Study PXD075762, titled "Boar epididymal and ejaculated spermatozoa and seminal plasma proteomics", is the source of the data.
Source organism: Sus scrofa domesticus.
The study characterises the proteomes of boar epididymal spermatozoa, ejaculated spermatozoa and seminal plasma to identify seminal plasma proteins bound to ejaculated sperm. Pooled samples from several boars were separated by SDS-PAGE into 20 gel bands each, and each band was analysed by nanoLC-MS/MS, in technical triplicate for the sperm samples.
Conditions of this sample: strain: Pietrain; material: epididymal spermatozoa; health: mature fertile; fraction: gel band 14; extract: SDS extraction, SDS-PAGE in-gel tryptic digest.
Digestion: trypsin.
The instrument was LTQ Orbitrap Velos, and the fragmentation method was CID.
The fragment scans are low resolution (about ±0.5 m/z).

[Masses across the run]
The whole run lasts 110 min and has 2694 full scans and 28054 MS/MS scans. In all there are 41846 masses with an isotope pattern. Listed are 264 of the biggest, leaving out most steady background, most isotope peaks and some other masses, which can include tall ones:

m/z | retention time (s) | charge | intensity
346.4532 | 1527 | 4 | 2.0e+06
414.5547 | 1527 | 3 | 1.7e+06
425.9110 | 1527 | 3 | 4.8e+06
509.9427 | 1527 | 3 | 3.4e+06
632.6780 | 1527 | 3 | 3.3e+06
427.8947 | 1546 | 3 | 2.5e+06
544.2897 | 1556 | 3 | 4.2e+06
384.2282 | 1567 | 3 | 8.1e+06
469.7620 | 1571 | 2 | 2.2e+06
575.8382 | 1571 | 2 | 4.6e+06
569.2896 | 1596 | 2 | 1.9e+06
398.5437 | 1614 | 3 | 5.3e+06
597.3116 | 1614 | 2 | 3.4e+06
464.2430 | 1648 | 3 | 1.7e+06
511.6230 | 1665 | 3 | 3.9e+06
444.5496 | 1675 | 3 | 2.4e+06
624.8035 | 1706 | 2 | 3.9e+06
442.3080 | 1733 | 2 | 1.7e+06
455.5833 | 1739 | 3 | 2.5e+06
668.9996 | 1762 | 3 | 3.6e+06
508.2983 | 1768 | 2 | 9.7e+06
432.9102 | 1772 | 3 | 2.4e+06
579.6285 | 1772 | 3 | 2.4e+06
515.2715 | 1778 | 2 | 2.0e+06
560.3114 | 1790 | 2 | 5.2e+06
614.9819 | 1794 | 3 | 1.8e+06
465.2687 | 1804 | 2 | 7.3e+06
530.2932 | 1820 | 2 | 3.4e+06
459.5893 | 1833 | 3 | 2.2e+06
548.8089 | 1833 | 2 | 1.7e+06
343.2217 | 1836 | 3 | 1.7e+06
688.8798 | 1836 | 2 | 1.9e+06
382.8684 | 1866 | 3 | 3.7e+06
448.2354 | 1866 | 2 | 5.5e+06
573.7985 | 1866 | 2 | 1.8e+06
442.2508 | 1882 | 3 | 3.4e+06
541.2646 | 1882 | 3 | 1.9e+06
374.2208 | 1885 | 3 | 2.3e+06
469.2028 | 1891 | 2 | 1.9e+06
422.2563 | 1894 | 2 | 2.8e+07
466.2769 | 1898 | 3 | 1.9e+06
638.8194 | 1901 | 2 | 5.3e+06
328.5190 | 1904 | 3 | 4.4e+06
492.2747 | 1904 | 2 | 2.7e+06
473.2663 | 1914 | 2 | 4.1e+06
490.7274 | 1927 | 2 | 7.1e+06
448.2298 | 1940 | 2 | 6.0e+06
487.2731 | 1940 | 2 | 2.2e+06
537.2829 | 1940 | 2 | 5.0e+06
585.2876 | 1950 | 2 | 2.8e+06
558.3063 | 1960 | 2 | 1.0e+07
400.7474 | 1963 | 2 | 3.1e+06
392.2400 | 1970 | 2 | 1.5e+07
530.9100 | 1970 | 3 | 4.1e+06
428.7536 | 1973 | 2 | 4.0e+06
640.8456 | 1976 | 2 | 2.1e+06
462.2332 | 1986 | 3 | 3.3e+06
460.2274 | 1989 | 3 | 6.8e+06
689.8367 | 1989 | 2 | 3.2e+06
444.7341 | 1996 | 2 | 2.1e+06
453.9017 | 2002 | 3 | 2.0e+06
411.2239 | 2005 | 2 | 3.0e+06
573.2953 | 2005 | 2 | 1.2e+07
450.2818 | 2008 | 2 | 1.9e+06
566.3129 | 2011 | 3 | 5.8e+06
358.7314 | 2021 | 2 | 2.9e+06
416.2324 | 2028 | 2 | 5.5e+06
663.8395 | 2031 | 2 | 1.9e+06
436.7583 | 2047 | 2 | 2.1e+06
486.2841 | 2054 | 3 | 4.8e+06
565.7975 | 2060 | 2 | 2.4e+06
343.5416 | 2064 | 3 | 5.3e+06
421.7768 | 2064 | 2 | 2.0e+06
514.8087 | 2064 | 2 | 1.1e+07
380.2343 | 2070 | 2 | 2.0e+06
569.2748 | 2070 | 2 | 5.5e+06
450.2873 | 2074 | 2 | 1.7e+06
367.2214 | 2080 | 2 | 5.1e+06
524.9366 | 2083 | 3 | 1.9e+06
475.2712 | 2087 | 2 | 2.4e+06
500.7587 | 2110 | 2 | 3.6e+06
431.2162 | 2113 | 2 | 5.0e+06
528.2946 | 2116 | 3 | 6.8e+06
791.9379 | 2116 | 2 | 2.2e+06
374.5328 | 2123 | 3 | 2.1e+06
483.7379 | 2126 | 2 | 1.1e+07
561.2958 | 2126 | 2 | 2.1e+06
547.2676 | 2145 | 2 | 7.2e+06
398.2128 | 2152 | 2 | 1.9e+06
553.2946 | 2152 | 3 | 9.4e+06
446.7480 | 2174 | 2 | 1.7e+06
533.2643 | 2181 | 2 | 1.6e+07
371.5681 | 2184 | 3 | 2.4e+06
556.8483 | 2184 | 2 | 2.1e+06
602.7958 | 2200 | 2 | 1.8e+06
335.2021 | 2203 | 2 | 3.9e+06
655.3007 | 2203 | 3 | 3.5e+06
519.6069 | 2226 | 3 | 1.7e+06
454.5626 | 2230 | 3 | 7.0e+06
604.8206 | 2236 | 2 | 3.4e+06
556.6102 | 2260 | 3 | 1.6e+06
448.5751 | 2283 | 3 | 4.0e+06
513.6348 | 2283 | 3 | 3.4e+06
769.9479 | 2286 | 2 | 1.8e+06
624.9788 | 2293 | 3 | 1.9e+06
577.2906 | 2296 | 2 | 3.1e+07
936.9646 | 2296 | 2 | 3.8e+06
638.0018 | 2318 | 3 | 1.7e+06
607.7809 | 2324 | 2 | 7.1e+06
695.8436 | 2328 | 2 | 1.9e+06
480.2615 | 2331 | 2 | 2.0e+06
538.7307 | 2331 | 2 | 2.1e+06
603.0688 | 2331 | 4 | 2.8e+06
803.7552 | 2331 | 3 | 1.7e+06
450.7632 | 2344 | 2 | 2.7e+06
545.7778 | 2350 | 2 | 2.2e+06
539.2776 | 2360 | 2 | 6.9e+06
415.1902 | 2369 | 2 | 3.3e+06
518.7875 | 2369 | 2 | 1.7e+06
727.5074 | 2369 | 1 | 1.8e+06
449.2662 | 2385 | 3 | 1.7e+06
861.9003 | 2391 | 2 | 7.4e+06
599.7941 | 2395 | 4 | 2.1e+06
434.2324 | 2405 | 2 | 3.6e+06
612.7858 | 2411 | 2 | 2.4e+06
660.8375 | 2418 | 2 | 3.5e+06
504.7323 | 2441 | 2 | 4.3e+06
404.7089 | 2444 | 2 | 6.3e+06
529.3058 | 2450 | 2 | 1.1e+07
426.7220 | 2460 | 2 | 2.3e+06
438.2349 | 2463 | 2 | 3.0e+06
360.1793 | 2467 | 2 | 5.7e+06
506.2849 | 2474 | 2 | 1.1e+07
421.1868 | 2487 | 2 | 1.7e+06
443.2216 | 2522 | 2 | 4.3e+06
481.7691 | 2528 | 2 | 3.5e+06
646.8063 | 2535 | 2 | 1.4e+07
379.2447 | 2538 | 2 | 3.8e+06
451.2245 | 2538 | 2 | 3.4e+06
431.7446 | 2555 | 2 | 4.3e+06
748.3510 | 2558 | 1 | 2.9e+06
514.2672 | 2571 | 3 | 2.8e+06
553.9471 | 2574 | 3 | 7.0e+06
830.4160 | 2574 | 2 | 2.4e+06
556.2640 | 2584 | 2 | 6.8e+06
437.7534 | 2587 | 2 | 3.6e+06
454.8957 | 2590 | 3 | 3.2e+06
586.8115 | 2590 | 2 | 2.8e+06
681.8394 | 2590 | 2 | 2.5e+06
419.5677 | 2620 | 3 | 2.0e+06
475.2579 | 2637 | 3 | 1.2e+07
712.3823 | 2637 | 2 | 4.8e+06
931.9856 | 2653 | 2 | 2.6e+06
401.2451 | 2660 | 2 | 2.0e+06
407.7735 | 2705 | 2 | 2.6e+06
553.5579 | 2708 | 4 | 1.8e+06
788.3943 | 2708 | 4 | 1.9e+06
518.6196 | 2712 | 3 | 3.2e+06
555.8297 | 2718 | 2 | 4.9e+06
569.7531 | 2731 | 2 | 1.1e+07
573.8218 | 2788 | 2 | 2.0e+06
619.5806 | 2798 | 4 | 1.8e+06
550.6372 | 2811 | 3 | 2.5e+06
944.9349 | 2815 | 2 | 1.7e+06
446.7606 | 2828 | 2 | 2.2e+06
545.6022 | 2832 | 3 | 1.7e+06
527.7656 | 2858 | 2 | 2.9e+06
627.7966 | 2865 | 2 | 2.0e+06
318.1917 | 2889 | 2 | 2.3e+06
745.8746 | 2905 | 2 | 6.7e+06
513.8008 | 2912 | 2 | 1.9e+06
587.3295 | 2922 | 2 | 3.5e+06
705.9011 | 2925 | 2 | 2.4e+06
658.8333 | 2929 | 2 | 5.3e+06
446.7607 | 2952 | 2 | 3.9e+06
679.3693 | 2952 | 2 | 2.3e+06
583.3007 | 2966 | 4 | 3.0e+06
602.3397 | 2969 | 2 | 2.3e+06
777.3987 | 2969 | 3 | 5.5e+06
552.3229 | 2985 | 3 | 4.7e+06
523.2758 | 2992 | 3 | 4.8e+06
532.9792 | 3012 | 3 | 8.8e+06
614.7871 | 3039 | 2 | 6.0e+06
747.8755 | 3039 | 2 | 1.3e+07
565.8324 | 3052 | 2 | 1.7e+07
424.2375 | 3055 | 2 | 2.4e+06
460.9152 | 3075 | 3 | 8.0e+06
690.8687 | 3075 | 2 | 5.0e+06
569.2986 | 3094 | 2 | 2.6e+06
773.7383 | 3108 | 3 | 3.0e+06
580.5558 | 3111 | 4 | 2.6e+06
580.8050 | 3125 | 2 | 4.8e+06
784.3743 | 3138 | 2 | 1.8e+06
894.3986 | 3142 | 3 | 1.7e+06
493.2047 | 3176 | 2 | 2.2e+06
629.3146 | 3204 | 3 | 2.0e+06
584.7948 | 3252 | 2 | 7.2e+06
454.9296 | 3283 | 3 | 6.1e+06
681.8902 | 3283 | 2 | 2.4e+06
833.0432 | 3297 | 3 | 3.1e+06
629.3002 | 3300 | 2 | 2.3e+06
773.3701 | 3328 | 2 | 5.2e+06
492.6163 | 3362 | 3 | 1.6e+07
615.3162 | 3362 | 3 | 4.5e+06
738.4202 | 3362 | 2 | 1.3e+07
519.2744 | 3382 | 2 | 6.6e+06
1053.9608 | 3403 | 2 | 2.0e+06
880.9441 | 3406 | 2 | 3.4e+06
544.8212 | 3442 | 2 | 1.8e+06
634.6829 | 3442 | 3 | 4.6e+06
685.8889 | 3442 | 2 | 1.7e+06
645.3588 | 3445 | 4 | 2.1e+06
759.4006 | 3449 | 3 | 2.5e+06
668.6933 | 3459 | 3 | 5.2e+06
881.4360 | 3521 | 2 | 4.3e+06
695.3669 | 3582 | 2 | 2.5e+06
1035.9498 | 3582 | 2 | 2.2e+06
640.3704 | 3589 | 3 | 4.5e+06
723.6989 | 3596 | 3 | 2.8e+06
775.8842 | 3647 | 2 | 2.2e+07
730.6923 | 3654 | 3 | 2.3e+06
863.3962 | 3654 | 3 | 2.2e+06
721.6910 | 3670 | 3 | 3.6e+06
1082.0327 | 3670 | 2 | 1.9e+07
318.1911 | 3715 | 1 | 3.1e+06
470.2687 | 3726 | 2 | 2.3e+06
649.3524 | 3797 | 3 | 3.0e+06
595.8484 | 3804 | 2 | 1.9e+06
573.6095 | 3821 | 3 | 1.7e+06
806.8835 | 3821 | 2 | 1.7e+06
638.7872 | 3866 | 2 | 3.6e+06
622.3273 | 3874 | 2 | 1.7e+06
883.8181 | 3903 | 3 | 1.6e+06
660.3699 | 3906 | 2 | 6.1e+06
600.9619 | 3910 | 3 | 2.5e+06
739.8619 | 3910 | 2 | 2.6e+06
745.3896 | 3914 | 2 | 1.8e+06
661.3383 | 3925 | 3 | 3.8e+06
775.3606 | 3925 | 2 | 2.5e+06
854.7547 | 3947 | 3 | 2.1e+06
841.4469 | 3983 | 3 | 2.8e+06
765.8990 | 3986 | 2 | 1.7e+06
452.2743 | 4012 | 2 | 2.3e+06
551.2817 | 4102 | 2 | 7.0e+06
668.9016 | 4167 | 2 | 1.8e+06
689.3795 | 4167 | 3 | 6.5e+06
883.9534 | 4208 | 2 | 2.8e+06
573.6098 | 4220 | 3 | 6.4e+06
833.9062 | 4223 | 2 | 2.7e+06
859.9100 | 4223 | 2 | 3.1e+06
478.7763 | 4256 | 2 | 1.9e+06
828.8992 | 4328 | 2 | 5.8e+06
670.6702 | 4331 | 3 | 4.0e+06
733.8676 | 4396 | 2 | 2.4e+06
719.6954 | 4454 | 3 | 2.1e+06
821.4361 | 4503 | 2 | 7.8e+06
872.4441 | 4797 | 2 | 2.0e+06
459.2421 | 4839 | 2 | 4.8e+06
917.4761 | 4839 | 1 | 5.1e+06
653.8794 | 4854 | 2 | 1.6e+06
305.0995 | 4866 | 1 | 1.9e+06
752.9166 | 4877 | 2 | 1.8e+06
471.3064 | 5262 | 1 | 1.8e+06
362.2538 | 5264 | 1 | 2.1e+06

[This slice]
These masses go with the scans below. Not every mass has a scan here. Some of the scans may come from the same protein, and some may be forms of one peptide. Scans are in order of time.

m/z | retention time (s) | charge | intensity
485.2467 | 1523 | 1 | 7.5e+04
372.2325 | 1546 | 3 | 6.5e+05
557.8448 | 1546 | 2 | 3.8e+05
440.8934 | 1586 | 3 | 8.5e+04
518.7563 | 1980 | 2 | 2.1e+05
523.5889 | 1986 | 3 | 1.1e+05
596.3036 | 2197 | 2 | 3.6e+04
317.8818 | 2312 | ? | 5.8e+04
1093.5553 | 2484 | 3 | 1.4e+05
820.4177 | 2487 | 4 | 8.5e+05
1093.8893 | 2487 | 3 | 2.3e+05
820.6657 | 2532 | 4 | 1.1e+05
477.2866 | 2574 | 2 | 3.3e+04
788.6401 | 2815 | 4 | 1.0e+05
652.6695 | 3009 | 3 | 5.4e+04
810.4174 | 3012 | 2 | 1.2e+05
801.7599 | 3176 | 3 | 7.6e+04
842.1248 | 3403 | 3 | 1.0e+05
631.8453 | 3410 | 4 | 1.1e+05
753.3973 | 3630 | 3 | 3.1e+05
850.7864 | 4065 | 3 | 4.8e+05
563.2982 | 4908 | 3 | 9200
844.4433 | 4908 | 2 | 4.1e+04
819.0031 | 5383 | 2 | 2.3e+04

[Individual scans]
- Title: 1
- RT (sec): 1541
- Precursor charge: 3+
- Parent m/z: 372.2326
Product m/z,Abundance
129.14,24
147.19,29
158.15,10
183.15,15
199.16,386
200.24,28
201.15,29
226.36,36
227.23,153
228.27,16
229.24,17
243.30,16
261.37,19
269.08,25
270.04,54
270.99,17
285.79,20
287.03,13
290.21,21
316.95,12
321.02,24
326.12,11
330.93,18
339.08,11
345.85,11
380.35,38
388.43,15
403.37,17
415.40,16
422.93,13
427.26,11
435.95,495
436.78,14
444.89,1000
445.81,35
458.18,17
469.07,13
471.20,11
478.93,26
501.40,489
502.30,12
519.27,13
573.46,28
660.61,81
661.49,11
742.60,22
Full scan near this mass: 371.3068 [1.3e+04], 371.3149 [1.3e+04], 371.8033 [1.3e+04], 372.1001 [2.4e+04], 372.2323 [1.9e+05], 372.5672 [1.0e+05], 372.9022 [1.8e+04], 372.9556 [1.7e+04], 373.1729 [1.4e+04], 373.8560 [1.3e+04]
Labelled peaks:
147.19: y1 +K
573.46: y5
660.61: y6 +S
380.35: y7++ +V
444.89: y8++ +E
501.40: y9++ +I
227.23: b2 +II
129.14: y1-H2O
742.60: y7-NH3
435.95: y8-H2O++
199.16: a2
661.49: y6 isotope
Peptide call: IIEVSGQKIK
ID confidence: 99%

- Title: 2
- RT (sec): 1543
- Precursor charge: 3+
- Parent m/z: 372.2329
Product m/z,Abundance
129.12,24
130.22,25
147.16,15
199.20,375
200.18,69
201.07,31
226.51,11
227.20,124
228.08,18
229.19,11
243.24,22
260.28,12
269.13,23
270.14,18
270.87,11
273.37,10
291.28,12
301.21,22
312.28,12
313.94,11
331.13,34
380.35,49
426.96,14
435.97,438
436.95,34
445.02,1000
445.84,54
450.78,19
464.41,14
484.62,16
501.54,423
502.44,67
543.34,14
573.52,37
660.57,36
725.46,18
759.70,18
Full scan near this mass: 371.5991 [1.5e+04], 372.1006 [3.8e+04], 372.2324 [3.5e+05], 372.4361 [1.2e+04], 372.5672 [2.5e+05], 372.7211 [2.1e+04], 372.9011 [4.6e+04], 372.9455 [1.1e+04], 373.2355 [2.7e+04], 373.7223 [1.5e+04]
Same precursor as scan 1 and at about the same time. Shared peaks include scan 1's b2, y5, y6, y7++, y8++ and y9++.
Labelled peaks:
573.52: y5
660.57: y6 +S
331.13: y6++
380.35: y7++ +V
445.02: y8++ +E
501.54: y9++ +I
227.20: b2 +II
130.22: y1-NH3
243.24: y2-NH3
435.97: y8-H2O++
199.20: a2
Peptide call: IIEVSGQKIK
ID confidence: 99%

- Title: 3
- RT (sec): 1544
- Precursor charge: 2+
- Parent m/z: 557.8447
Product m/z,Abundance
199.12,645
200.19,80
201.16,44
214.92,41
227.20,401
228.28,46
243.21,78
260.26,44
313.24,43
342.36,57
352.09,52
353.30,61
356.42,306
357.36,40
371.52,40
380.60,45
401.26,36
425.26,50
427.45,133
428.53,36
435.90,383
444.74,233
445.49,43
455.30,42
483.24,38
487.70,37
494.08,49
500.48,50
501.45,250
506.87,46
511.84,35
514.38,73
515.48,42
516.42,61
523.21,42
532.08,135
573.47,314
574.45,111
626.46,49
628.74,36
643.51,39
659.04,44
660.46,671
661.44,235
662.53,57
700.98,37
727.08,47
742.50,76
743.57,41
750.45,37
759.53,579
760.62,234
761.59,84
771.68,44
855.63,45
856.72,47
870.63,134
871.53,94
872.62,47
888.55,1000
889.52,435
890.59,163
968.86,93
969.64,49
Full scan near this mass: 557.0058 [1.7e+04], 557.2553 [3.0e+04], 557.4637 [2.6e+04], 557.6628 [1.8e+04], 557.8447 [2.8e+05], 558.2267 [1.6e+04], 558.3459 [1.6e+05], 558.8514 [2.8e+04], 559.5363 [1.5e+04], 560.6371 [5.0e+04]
Same neutral mass as scan 1, at another charge and at about the same time. Recurring here: that scan's b2, y5, y6, y8++ and y9++.
Labelled peaks:
260.26: y2 +IK
516.42: y4 +QK
573.47: y5 +G
660.46: y6 +S
759.53: y7 +V
888.55: y8 +E
444.74: y8++
501.45: y9++ +I
227.20: b2 +II
356.42: b3 +E
455.30: b4 +V
855.63: b8
243.21: y2-NH3
643.51: y6-NH3
742.50: y7-NH3
870.63: y8-H2O
199.12: a2
427.45: a4
514.38: a5
357.36: b3 isotope
574.45: y5 isotope
661.44: y6 isotope
743.57: y7-NH3 isotope
760.62: y7 isotope
889.52: y8 isotope
Peptide call: IIEVSGQKIK
ID confidence: 99%

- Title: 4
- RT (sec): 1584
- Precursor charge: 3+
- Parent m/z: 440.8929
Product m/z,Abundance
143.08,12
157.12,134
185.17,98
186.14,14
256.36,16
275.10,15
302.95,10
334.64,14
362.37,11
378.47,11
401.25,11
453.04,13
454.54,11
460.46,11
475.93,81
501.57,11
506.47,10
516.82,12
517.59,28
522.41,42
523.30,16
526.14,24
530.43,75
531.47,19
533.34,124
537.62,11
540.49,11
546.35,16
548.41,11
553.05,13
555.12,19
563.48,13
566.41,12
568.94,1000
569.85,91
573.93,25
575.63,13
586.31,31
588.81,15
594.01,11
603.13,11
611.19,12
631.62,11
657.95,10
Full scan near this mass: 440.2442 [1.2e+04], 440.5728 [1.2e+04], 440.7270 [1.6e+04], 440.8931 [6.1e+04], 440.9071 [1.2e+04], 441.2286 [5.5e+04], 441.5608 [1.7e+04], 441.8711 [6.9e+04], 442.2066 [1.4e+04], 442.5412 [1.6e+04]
Labelled peaks:
475.93: y7++
533.34: y8++ +D
568.94: y9++ +A
185.17: b2 +AL
573.93: b10++
157.12: a2 or y1-H2O
Peptide call: ALADTENFRQR
ID confidence: 99%

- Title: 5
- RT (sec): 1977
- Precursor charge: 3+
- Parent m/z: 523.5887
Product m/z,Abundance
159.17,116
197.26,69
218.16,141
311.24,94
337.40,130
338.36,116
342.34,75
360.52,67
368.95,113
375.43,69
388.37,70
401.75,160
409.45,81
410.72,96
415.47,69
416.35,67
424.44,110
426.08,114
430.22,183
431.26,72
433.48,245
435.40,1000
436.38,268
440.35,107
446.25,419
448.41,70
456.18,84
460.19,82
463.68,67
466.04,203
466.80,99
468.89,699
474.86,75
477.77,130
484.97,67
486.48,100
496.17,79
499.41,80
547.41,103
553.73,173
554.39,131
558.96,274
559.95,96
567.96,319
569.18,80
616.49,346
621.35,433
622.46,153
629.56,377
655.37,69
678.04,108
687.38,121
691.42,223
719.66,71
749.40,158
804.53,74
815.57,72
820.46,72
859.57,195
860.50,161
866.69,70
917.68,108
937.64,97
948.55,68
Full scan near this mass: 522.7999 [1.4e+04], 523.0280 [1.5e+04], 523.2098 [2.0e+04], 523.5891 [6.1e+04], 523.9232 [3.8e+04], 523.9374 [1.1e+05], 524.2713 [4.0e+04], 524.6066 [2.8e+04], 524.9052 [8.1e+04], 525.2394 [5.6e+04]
Labelled peaks:
435.40: y3 +PYR
621.35: y4 +W
311.24: y4++
749.40: y5 +Q
375.43: y5++
691.42: b7
820.46: b8 +E
410.72: b8++
948.55: b9 +Q
474.86: b9++
567.96: b10++ +W
616.49: b11++ +P
337.40: b7-H2O++
401.75: b8-H2O++
558.96: b10-H2O++
159.17: imm W
436.38: y3 isotope
622.46: y4 isotope
Peptide call: SKAM[+15.9949]TGVEQWPYR
ID confidence: 90%

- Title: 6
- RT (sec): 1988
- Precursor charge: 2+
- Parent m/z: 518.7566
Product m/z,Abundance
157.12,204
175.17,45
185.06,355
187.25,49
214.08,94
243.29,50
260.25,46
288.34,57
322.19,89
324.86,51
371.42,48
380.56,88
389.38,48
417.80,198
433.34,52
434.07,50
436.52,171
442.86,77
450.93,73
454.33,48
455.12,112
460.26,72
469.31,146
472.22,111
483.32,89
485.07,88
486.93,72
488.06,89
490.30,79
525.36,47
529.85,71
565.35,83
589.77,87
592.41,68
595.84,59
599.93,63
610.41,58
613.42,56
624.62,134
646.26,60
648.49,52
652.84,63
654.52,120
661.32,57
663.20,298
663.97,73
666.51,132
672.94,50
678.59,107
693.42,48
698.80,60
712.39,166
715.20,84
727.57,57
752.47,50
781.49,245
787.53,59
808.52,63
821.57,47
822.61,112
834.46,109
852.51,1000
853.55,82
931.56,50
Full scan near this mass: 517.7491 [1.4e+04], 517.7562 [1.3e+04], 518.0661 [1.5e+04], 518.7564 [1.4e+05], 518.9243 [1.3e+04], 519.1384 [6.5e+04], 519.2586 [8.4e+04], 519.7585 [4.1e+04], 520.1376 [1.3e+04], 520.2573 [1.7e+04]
Labelled peaks:
175.17: y1 +R
322.19: y2 +F
436.52: y3 +N
565.35: y4 +E
666.51: y5 +T
781.49: y6 +D
852.51: y7 +A
483.32: y8++ +L
185.06: b2 +AL
371.42: b4 +AD
472.22: b5 +T
715.20: b7 +EN
648.49: y5-H2O
454.33: b5-H2O
157.12: a2 or y1-H2O
834.46: y7-H2O or a8
853.55: y7 isotope
Peptide call: ALADTENFR
ID confidence: 99%

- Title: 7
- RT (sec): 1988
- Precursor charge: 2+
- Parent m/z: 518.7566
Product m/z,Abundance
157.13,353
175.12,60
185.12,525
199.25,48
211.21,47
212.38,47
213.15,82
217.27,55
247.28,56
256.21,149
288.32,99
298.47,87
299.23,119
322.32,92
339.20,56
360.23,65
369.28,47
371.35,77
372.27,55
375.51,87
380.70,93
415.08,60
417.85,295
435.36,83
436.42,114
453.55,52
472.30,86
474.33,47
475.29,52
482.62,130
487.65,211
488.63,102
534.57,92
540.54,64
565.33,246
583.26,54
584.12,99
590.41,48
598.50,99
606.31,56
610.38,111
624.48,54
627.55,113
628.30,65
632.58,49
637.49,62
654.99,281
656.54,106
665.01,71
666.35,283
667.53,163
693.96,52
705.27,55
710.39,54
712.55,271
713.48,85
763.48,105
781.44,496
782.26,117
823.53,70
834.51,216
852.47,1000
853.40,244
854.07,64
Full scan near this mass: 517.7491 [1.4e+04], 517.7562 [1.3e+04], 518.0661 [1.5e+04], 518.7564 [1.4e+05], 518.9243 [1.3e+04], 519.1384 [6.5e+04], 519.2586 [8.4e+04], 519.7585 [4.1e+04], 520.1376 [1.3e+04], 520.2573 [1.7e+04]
The same precursor as scan 6 and at about the same time. The peaks in common include scan 6's b5, y1, y2, y3, y4, y5, y6 and y7.
Labelled peaks:
175.12: y1 +R
322.32: y2 +F
436.42: y3 +N
565.33: y4 +E
666.35: y5 +T
781.44: y6 +D
852.47: y7 +A
185.12: b2 +AL
256.21: b3 +A
371.35: b4 +D
472.30: b5 +T
583.26: b6-H2O
157.13: a2
667.53: y5 isotope
782.26: y6 isotope
853.40: y7 isotope
Peptide call: ALADTENFR
ID confidence: 99%

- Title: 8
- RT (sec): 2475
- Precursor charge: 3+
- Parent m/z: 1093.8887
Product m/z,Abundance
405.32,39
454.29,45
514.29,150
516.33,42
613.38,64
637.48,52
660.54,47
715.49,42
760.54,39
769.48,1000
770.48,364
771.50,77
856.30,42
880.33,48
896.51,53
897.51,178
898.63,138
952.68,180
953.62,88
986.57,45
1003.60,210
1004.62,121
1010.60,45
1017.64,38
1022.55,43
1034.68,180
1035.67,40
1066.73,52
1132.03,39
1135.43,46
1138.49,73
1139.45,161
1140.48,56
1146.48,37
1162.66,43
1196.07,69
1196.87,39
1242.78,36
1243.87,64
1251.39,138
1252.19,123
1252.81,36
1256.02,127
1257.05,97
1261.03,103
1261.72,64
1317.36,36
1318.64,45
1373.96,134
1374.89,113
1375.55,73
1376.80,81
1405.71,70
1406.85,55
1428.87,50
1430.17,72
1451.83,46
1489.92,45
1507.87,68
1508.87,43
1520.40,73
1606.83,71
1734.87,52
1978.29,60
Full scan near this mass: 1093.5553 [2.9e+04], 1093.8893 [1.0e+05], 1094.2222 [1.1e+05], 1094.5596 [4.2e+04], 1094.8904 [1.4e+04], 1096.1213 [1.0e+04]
Labelled peaks:
514.29: y5
769.48: y8 +PSA
897.51: y9 +K
1034.68: y10 +H
1162.66: y11 +Q
1261.72: y12 +V
1318.64: y13 +G
1405.71: y14 +S
952.68: y19++
1066.73: y21++ +LD
1138.49: y23++ +GS
1196.07: y24++ +D
1373.96: y27++ +NIQ
405.32: b3 +KIY
760.54: b6 +QNI
1003.60: b8 +QD
1256.02: b23++
1017.64: y10-NH3
1251.39: y25-H2O++
1428.87: y28-H2O++
516.33: b4-NH3
986.57: b8-NH3
1242.78: b11-H2O
770.48: y8 isotope
1004.62: b8 isotope
1035.67: y10 isotope
1406.85: y14 isotope
Peptide call: KIYQNIQDGSLDLNAAESGVQHKPSAPQGGR at M+1
ID confidence: 70%
Lower-ranked matches: KIYQNIQ[+0.9840]DGSLDLNAAESGVQHKPSAPQGGR (5%); KIYQNIQDGSLDLN[+0.9840]AAESGVQHKPSAPQGGR (5%)

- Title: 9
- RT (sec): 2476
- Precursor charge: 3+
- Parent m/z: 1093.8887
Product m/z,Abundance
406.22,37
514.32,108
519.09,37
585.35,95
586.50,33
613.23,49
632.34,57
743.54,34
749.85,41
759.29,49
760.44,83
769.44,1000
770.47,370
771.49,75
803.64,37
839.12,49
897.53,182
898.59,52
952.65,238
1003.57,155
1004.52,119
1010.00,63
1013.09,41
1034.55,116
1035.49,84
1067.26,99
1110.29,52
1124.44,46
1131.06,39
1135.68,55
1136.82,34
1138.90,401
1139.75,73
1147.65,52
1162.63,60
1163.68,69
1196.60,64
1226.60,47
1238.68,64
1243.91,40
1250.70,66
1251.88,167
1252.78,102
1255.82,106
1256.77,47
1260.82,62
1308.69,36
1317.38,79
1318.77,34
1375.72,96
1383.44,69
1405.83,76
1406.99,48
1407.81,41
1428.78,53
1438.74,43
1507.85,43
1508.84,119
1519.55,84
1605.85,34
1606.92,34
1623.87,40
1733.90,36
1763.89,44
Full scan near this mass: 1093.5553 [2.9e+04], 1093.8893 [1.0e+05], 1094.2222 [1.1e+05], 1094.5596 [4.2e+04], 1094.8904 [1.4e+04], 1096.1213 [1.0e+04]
Labelled peaks:
514.32: y5
585.35: y6 +A
769.44: y8 +PS
897.53: y9 +K
1034.55: y10 +H
1162.63: y11 +Q
1318.77: y13 +GV
1405.83: y14 +S
1605.85: y16 +AE
803.64: y16++
839.12: y17++ +A
952.65: y19++ +LN
1110.29: y22++ +SLD
1138.90: y23++ +G
1519.55: y29++
760.44: b6
1003.57: b8 +QD
1147.65: b10 +GS
1260.82: b11 +L
1375.72: b12 +D
1255.82: b23++
1383.44: b26++ +PSA
1251.88: y25-NH3++
1428.78: y28-H2O++
743.54: b6-NH3
586.50: y6 isotope
770.47: y8 isotope
898.59: y9 isotope
1004.52: b8 isotope
1035.49: y10 isotope
1406.99: y14 isotope
1606.92: y16 isotope
Peptide call: KIYQNIQDGSLDLNAAESGVQHKPSAPQGGR at M+1
ID confidence: 60%
Lower-ranked matches: KIYQNIQDGSLDLN[+0.9840]AAESGVQHKPSAPQGGR (25%)
The extra dalton could be deamidation or an isotope peak.

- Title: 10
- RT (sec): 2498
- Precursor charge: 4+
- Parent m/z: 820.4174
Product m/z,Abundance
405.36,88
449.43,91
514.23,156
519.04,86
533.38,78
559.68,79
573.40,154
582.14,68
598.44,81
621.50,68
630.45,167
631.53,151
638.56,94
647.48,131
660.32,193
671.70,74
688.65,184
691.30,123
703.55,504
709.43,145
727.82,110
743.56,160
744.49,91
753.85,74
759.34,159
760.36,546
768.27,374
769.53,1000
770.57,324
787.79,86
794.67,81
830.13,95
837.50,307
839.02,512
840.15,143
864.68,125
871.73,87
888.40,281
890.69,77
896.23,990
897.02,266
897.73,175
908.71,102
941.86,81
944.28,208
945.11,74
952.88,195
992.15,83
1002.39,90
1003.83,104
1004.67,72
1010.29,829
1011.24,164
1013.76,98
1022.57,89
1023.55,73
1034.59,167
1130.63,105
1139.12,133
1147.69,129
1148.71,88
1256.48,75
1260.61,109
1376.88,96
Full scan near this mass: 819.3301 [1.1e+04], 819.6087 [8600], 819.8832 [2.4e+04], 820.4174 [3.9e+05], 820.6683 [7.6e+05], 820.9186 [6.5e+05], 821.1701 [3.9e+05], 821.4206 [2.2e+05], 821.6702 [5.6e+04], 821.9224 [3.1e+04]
Labelled peaks:
514.23: y5
769.53: y8 +PSA
449.43: y9++ +K
1034.59: y10 +H
582.14: y11++ +Q
703.55: y14++ +SGV
768.27: y15++ +E
839.02: y17++ +AA
559.68: y17+++
896.23: y18++ +N
1010.29: y20++ +DL
405.36: b3 +KIY
533.38: b4 +Q
647.48: b5 +N
760.36: b6 +I
888.40: b7 +Q
1147.69: b10 +DGS
1260.61: b11 +L
688.65: b12++ +D
837.50: b15++ +LNA
952.88: y19++ or y28-H2O+++
770.57: y8 isotope
1148.71: b10 isotope
Peptide call: KIYQNIQDGSLDLNAAESGVQHKPSAPQGGR
ID confidence: 99%

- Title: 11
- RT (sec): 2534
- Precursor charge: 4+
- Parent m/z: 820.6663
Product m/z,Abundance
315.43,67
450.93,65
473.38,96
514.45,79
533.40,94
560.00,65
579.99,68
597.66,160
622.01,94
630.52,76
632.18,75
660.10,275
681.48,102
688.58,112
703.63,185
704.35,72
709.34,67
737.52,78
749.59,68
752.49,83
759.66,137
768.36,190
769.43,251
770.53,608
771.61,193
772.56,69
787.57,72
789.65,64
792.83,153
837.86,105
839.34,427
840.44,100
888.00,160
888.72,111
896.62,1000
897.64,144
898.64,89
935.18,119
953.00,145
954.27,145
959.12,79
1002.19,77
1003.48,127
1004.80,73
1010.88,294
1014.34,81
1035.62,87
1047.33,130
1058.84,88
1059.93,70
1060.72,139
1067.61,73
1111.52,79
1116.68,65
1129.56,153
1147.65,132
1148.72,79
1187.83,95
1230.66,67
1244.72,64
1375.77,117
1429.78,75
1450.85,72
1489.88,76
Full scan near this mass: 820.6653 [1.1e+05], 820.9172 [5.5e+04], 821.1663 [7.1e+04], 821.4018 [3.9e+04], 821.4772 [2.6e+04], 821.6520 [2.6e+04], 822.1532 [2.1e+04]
Labelled peaks:
514.45: y5
769.43: y8 +PSA
632.18: y12++
768.36: y15++ +ESG
839.34: y17++ +AA
896.62: y18++ +N
953.00: y19++ +L
1010.88: y20++ +D
533.40: b4
888.72: b7 +NIQ
1003.48: b8 +D
1060.72: b9 +G
1147.65: b10 +S
1375.77: b12 +LD
688.58: b12++
752.49: y8-NH3
1244.72: y12-H2O
1187.83: y24-H2O++
1129.56: b10-H2O
837.86: b15++ or b23+++
1148.72: b10 isotope
Peptide call: KIYQNIQDGSLDLNAAESGVQ[+0.9840]HKPSAPQGGR
ID confidence: 35%
Lower-ranked matches: KIYQNIQDGSLDLNAAESGVQHKPSAPQ[+0.9840]GGR (35%); KIYQNIQDGSLDLN[+0.9840]AAESGVQHKPSAPQGGR (10%)
Too few site-determining ions to place the modification firmly.

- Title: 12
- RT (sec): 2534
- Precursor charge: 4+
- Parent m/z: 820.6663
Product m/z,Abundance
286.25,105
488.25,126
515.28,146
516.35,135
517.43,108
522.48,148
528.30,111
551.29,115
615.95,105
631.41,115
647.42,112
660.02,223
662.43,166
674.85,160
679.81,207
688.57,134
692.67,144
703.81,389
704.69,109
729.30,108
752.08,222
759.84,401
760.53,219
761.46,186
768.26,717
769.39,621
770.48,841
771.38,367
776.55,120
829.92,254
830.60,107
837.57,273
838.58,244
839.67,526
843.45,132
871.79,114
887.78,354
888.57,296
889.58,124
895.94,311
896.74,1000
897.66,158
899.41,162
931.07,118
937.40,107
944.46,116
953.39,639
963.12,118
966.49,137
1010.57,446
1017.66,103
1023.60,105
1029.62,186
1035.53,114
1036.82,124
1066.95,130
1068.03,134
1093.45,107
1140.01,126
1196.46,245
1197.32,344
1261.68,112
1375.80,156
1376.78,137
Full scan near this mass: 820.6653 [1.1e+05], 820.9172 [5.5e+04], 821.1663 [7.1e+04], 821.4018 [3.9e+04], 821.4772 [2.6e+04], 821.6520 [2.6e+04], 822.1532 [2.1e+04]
Against scan 10, the neutral mass is about 1.00 Da heavier. The peaks in common include that scan's b5, b6, b12++, y14++, y15++ and y20++.
Labelled peaks:
515.28: y5
770.48: y8 +PSA
1035.53: y10 +HK
703.81: y14++
768.26: y15++ +E
839.67: y17++ +AA
896.74: y18++ +N
953.39: y19++ +L
1010.57: y20++ +D
647.42: b5
760.53: b6 +I
1375.80: b12
688.57: b12++
937.40: b17++
1017.66: y10-H2O
837.57: b15++ or b23+++
771.38: y8 isotope
1376.78: b12 isotope
Peptide call: KIYQNIQDGSLDLNAAESGVQHKPSAPQ[+0.9840]GGR
ID confidence: 70%
Lower-ranked matches: KIYQNIQDGSLDLNAAESGVQ[+0.9840]HKPSAPQGGR (15%)
Too few site-determining ions to place the modification firmly.

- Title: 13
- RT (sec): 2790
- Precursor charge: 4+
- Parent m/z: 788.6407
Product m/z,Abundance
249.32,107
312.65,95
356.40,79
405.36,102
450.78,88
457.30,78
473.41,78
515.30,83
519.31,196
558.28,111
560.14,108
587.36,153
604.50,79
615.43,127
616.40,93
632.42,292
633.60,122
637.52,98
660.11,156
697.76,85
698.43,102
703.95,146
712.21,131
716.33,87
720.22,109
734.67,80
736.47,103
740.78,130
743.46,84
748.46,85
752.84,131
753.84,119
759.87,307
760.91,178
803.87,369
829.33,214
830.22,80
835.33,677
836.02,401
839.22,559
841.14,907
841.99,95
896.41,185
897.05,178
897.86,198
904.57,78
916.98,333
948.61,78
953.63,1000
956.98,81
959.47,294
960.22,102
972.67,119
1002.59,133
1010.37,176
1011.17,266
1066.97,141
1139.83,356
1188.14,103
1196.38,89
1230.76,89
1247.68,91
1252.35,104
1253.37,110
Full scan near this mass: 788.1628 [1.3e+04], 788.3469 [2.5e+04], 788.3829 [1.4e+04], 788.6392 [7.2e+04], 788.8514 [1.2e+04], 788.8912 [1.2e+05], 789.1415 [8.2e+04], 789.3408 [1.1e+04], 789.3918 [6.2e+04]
Relative to scan 10, this peptide measures about 127.11 Da lighter. Recurring here: that scan's y14++, y17++, y17+++, y18++ and y20++.
Labelled peaks:
515.30: y5
703.95: y14++
803.87: y16++ +AE
839.22: y17++ +A
560.14: y17+++
896.41: y18++ +N
1010.37: y20++ +DL
1066.97: y21++ +L
759.87: y23+++ +GS
841.14: y25+++ +QD
959.47: y28+++ +QNI
405.36: b3 +IYQ
519.31: b4 +N
632.42: b5 +I
1247.68: b11
916.98: b17++
743.46: b6-NH3
604.50: a5
904.57: a8
633.60: b5 isotope
Peptide call: IYQNIQDGSLDLNAAESGVQHKPSAPQ[+0.9840]GGR
ID confidence: 75%
Lower-ranked matches: IYQNIQDGSLDLNAAESGVQ[+0.9840]HKPSAPQGGR (15%)
Too few site-determining ions to place the modification firmly.

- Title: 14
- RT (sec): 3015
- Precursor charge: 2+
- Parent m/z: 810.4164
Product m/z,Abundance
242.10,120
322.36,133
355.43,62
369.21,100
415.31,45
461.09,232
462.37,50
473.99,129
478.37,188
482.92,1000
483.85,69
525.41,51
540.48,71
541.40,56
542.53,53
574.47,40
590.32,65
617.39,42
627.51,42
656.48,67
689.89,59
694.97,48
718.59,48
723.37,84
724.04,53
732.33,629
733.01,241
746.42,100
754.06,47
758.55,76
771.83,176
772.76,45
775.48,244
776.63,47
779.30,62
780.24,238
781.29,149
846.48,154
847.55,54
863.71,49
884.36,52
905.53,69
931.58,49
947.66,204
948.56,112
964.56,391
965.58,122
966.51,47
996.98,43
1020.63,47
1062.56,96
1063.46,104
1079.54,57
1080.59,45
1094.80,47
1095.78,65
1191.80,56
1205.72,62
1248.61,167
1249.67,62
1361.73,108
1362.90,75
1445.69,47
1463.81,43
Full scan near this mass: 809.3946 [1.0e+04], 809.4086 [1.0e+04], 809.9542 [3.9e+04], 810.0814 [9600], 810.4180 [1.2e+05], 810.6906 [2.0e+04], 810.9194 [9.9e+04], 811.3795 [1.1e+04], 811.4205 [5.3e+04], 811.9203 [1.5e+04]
Labelled peaks:
322.36: y2 +FR
478.37: y3 +R
964.56: y8
482.92: y8++
1079.54: y9 +D
540.48: y9++
689.89: y11++ +IW
754.06: y12++ +Q
242.10: b2 +LQ
355.43: b3 +I
656.48: b5 +WD
1445.69: b12
723.37: b12++
590.32: y4-NH3
775.48: y6-NH3
846.48: y7-NH3
947.66: y8-NH3
473.99: y8-H2O++
1062.56: y9-NH3
1248.61: y10-NH3
1361.73: y11-NH3
776.63: y6-NH3 isotope
847.55: y7-NH3 isotope
948.56: y8-NH3 isotope
965.58: y8 isotope
1080.59: y9 isotope
1249.67: y10-NH3 isotope
1362.90: y11-NH3 isotope
Peptide call: LQIWDTAGQERFR
ID confidence: 65%
Lower-ranked matches: LQLWDTAGQERFR (15%); IQLWDTAGQERFR (15%)
Mass alone cannot separate the I and L versions.

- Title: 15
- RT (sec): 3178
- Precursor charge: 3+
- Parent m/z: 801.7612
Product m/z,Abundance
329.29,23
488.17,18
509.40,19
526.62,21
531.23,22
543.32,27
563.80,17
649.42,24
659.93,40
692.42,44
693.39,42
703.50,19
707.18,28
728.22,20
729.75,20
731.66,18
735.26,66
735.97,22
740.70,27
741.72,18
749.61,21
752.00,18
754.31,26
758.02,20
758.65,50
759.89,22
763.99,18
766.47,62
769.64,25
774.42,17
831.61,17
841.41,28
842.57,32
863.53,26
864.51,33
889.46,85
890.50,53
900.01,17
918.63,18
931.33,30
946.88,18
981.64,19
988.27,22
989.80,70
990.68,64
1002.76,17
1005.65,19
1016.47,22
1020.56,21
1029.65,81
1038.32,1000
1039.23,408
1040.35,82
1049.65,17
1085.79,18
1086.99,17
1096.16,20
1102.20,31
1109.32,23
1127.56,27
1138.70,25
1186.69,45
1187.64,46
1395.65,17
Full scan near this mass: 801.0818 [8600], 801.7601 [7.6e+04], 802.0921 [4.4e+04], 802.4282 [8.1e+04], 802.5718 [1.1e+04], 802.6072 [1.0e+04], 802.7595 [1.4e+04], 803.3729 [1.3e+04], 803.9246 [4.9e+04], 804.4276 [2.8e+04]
Labelled peaks:
754.31: y6
841.41: y7 +S
1186.69: y10 +TPF
1038.32: y19++
1102.20: y20++ +K
329.29: b3 +SLK
659.93: b13++
Peptide call: SLKPPVRPGGLDTPFSTTTEFR
ID confidence: 90%

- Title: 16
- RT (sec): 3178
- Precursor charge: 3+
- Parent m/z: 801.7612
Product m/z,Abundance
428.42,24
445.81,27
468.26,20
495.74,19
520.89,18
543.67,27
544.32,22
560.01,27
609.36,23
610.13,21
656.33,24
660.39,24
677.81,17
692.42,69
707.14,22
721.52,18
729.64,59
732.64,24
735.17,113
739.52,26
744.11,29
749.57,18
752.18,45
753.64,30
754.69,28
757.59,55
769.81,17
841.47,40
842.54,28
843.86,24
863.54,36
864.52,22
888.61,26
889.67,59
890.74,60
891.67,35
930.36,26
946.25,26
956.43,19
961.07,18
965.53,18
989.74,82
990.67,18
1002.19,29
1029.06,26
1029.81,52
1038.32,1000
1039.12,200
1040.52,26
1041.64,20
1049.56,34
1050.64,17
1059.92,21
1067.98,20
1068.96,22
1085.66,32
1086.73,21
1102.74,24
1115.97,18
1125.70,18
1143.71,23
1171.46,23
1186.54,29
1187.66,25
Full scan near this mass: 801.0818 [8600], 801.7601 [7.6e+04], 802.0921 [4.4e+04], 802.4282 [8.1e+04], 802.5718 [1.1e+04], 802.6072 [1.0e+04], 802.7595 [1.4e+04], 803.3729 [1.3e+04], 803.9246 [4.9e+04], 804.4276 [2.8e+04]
Labelled peaks:
841.47: y7
1085.66: y9 +PF
1038.32: y19++
735.17: y20+++ +K
1102.74: b11
989.74: b10 or y18++
1086.73: y9 isotope
Peptide call: SLKPPVRPGGLDTPFSTTTEFR
ID confidence: 90%

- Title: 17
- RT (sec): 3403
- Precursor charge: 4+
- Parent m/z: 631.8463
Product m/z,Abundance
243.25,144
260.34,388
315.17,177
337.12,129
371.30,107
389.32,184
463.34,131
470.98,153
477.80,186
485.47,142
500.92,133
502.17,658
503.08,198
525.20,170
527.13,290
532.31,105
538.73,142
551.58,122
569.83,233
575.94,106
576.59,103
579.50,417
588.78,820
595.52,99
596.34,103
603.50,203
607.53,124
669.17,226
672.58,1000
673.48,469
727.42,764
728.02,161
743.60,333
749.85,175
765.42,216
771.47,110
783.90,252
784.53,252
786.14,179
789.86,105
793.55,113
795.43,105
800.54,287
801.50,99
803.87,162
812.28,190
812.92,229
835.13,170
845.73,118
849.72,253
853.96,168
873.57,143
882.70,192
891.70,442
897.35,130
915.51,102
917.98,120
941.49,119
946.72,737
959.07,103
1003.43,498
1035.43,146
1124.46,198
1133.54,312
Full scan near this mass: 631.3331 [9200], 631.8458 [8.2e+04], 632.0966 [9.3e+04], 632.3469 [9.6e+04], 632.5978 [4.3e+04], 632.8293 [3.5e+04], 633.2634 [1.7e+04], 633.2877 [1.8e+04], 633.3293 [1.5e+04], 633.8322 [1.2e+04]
Labelled peaks:
260.34: y2 +IK
389.32: y3 +E
672.58: y6 +GLL
743.60: y7 +A
800.54: y8 +G
1035.43: y19++
727.42: b12++
891.70: b16++
1133.54: b21++
243.25: y2-NH3
371.30: y3-H2O
882.70: b16-H2O++
946.72: b18-H2O++
793.55: b7-H2O or b22+++
673.48: y6 isotope
801.50: y8 isotope
Peptide call: IVSRPEELREEDIGTGAGLLEIK
ID confidence: 99%

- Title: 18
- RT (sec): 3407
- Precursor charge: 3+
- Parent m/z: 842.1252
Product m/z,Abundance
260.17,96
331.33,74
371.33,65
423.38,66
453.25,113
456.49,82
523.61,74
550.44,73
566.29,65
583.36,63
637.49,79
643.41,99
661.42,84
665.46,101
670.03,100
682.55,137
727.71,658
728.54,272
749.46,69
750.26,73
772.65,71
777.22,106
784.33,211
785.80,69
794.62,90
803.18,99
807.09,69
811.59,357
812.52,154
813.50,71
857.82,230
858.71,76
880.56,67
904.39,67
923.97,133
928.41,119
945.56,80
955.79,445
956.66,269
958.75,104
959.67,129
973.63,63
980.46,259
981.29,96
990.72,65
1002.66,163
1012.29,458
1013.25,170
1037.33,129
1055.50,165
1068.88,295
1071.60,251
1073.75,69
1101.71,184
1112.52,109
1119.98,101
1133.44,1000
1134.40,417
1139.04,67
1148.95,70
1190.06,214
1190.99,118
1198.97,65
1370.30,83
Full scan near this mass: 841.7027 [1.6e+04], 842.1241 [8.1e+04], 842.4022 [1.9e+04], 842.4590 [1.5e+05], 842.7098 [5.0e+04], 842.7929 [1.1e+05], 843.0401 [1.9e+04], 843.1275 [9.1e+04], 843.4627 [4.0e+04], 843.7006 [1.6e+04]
The same neutral mass as scan 17, in a different charge state and at about the same time. The peaks in common include scan 17's b12++, b21++ and y2.
Labelled peaks:
260.17: y2 +IK
958.75: y10
1071.60: y11 +I
857.82: y16++
456.49: b4
682.55: b6 +PE
811.59: b7 +E
670.03: b11++
727.71: b12++ +D
784.33: b13++ +I
955.79: b18++
1012.29: b19++ +L
1068.88: b20++ +L
1133.44: b21++ +E
1190.06: b22++ +I
371.33: y3-H2O
665.46: b6-NH3
794.62: b7-NH3
Peptide call: IVSRPEELREEDIGTGAGLLEIK
ID confidence: 99%

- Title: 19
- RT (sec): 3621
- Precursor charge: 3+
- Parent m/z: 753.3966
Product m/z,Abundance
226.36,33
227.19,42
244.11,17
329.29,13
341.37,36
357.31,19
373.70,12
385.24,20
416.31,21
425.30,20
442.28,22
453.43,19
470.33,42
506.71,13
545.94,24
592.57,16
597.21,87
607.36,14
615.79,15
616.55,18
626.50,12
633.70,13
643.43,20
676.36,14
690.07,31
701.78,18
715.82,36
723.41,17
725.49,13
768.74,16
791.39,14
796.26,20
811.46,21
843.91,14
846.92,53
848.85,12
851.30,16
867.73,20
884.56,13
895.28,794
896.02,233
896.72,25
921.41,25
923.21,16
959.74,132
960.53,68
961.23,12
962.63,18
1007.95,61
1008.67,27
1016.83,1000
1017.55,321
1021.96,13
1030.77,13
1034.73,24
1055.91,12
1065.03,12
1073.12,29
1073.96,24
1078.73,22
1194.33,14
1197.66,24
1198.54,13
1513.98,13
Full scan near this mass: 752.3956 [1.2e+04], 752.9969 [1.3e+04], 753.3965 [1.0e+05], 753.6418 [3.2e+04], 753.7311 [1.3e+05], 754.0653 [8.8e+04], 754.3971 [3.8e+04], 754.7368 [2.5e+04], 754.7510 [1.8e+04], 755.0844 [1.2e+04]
Labelled peaks:
796.26: y16++
846.92: y17++ +T
895.28: y18++ +P
959.74: y19++ +E
1016.83: y20++ +N
1073.12: y21++ +I
227.19: b2 +II
341.37: b3 +N
470.33: b4 +E
643.43: b13++
442.28: a4
597.21: y11++ or y18+++
Peptide call: IINEPTAAAIAYGLDKAGQGER
ID confidence: 90%

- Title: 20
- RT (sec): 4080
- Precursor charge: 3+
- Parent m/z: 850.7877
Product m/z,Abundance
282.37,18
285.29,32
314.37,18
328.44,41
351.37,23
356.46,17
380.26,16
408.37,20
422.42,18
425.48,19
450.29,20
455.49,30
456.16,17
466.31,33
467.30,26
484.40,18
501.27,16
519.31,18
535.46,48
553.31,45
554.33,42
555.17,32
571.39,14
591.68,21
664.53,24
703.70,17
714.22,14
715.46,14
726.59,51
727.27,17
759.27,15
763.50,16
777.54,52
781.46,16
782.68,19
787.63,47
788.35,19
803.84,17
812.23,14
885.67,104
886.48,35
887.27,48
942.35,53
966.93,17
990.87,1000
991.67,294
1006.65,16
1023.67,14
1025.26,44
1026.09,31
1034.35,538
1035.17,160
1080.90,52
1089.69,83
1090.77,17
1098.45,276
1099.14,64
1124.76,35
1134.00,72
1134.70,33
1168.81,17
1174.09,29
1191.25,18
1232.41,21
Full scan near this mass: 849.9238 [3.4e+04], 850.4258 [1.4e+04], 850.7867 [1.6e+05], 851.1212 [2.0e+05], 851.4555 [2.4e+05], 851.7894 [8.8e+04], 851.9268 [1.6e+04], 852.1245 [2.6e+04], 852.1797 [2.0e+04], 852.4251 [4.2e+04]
Labelled peaks:
664.53: y12++
787.63: y14++ +FV
885.67: y16++ +PV
942.35: y17++ +L
990.87: y18++ +P
1034.35: y19++ +S
1098.45: y20++ +Q
285.29: b3 +VAN
466.31: b5-H2O
553.31: b6-H2O
Peptide call: VANAQSPLPVFVYTRPVFSGASSR
ID confidence: 90%

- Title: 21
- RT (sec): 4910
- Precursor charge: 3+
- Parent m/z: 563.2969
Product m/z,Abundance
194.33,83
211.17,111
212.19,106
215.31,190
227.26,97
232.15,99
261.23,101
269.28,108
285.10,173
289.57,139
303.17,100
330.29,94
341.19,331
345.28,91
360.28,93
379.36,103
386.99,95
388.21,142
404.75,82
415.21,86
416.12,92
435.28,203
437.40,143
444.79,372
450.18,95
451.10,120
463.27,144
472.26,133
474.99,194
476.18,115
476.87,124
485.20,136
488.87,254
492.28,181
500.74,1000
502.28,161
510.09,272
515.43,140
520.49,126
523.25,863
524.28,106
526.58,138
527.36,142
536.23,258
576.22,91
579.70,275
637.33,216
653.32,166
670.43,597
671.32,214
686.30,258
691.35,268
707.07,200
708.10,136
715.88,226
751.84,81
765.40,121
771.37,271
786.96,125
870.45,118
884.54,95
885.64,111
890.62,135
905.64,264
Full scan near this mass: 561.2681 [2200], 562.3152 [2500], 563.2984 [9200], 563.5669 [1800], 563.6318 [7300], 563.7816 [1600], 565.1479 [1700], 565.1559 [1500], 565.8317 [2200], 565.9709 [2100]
Labelled peaks:
360.28: y3 +ANR
523.25: y4 +Y
670.43: y5 +F
884.54: y7 +TL
715.88: y12++
416.12: b5
691.35: b7 +QF
905.64: b9 +LT
510.09: b10++ +L
341.19: b4-H2O
500.74: b10-H2O++
765.40: y13++ or y6-H2O
524.28: y4 isotope
671.32: y5 isotope
Peptide call: ASVTGQFLTLFYANR
ID confidence: 99%

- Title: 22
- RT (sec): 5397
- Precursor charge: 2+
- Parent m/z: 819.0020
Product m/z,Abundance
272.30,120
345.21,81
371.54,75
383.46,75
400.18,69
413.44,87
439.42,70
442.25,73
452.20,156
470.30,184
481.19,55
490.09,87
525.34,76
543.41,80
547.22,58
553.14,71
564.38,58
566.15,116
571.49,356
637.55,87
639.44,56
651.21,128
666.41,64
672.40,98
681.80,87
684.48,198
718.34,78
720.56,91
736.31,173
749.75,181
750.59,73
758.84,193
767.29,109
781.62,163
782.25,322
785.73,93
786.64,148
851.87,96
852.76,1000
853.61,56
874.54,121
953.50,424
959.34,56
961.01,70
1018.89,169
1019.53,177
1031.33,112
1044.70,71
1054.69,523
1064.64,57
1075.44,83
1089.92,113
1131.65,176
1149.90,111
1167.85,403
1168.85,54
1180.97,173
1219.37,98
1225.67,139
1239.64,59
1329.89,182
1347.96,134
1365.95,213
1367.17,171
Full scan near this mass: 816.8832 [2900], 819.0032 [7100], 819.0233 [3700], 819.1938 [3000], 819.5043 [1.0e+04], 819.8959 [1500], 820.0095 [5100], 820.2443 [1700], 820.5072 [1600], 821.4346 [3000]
Labelled peaks:
272.30: y2 +PR
571.49: y5 +SLV
852.76: y8 +PLA
953.50: y9 +T
1054.69: y10 +T
1167.85: y11 +L
470.30: b5
684.48: b7 +LT
785.73: b8 +T
1365.95: b14
452.20: b5-H2O
666.41: b7-H2O
1347.96: b14-H2O
442.25: a5
853.61: y8 isotope
1168.85: y11 isotope
Peptide call: SGLLVLTTPLASLVPR
ID confidence: 90%

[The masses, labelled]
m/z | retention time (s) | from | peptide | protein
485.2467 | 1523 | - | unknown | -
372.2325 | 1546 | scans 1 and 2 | IIEVSGQKIK | RAB14
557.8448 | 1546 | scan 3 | IIEVSGQKIK | RAB14
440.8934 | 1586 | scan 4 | ALADTENFRQR | GrpE protein homolog (A0A8D0PZ52)
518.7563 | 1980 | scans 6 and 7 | ALADTENFR | GrpE protein homolog (A0A8D0PZ52)
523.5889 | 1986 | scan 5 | SKAM[+15.9949]TGVEQWPYR | T-complex protein 1 subunit gamma (A0A480WDC3)
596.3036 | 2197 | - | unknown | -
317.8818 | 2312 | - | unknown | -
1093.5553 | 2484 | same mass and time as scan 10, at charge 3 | KIYQNIQDGSLDLNAAESGVQHKPSAPQGGR | RAB14
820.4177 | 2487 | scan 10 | KIYQNIQDGSLDLNAAESGVQHKPSAPQGGR | RAB14
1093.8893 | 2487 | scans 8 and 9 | KIYQNIQDGSLDLNAAESGVQHKPSAPQGGR at M+1 (modification uncertain) | RAB14
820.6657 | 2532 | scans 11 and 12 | KIYQNIQDGSLDLNAAESGVQHKPSAPQ[+0.9840]GGR (site uncertain) | RAB14
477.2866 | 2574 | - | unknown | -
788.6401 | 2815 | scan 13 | IYQNIQDGSLDLNAAESGVQHKPSAPQ[+0.9840]GGR (site uncertain) | RAB14
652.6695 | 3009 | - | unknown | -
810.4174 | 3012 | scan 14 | LQIWDTAGQERFR (I or L uncertain) | RAB14 (or a close relative)
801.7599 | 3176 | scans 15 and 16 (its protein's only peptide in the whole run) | SLKPPVRPGGLDTPFSTTTEFR | Stabilizer of axonemal microtubules 1 (A0A8D1TH90) (rests on one peptide)
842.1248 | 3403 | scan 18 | IVSRPEELREEDIGTGAGLLEIK | T-complex protein 1 subunit gamma (A0A480WDC3)
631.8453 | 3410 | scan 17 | IVSRPEELREEDIGTGAGLLEIK | T-complex protein 1 subunit gamma (A0A480WDC3)
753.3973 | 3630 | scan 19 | IINEPTAAAIAYGLDKAGQGER | HSPA1L
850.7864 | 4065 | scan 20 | VANAQSPLPVFVYTRPVFSGASSR | SPAM1
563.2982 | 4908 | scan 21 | ASVTGQFLTLFYANR | SPAM1
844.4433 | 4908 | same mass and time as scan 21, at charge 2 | ASVTGQFLTLFYANR | SPAM1
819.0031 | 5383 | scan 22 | SGLLVLTTPLASLVPR | COASY

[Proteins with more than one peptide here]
- Scans 1, 2, 3, 8, 9, 10, 12, 13 and 14: 4 peptides of Ras-related protein Rab-14 (RAB14, Q52NJ6). These scans cover residues 52-74 and 171-201 of its 215 residues. 1 of the peptides could also come from a close relative. Scan 11 may belong here too.
- Scans 4, 6 and 7: 2 peptides of GrpE protein homolog (A0A8D0PZ52). These scans cover residues 94-104 of its 230 residues.
- Scans 5, 17 and 18: 2 peptides of T-complex protein 1 subunit gamma (A0A480WDC3). These scans cover residues 331-353 and 426-438 of its 534 residues.
- Scans 20 and 21: 2 peptides of Hyaluronidase (SPAM1, A0A8D0XRK2). These scans cover residues 81-95 and 291-314 of its 493 residues.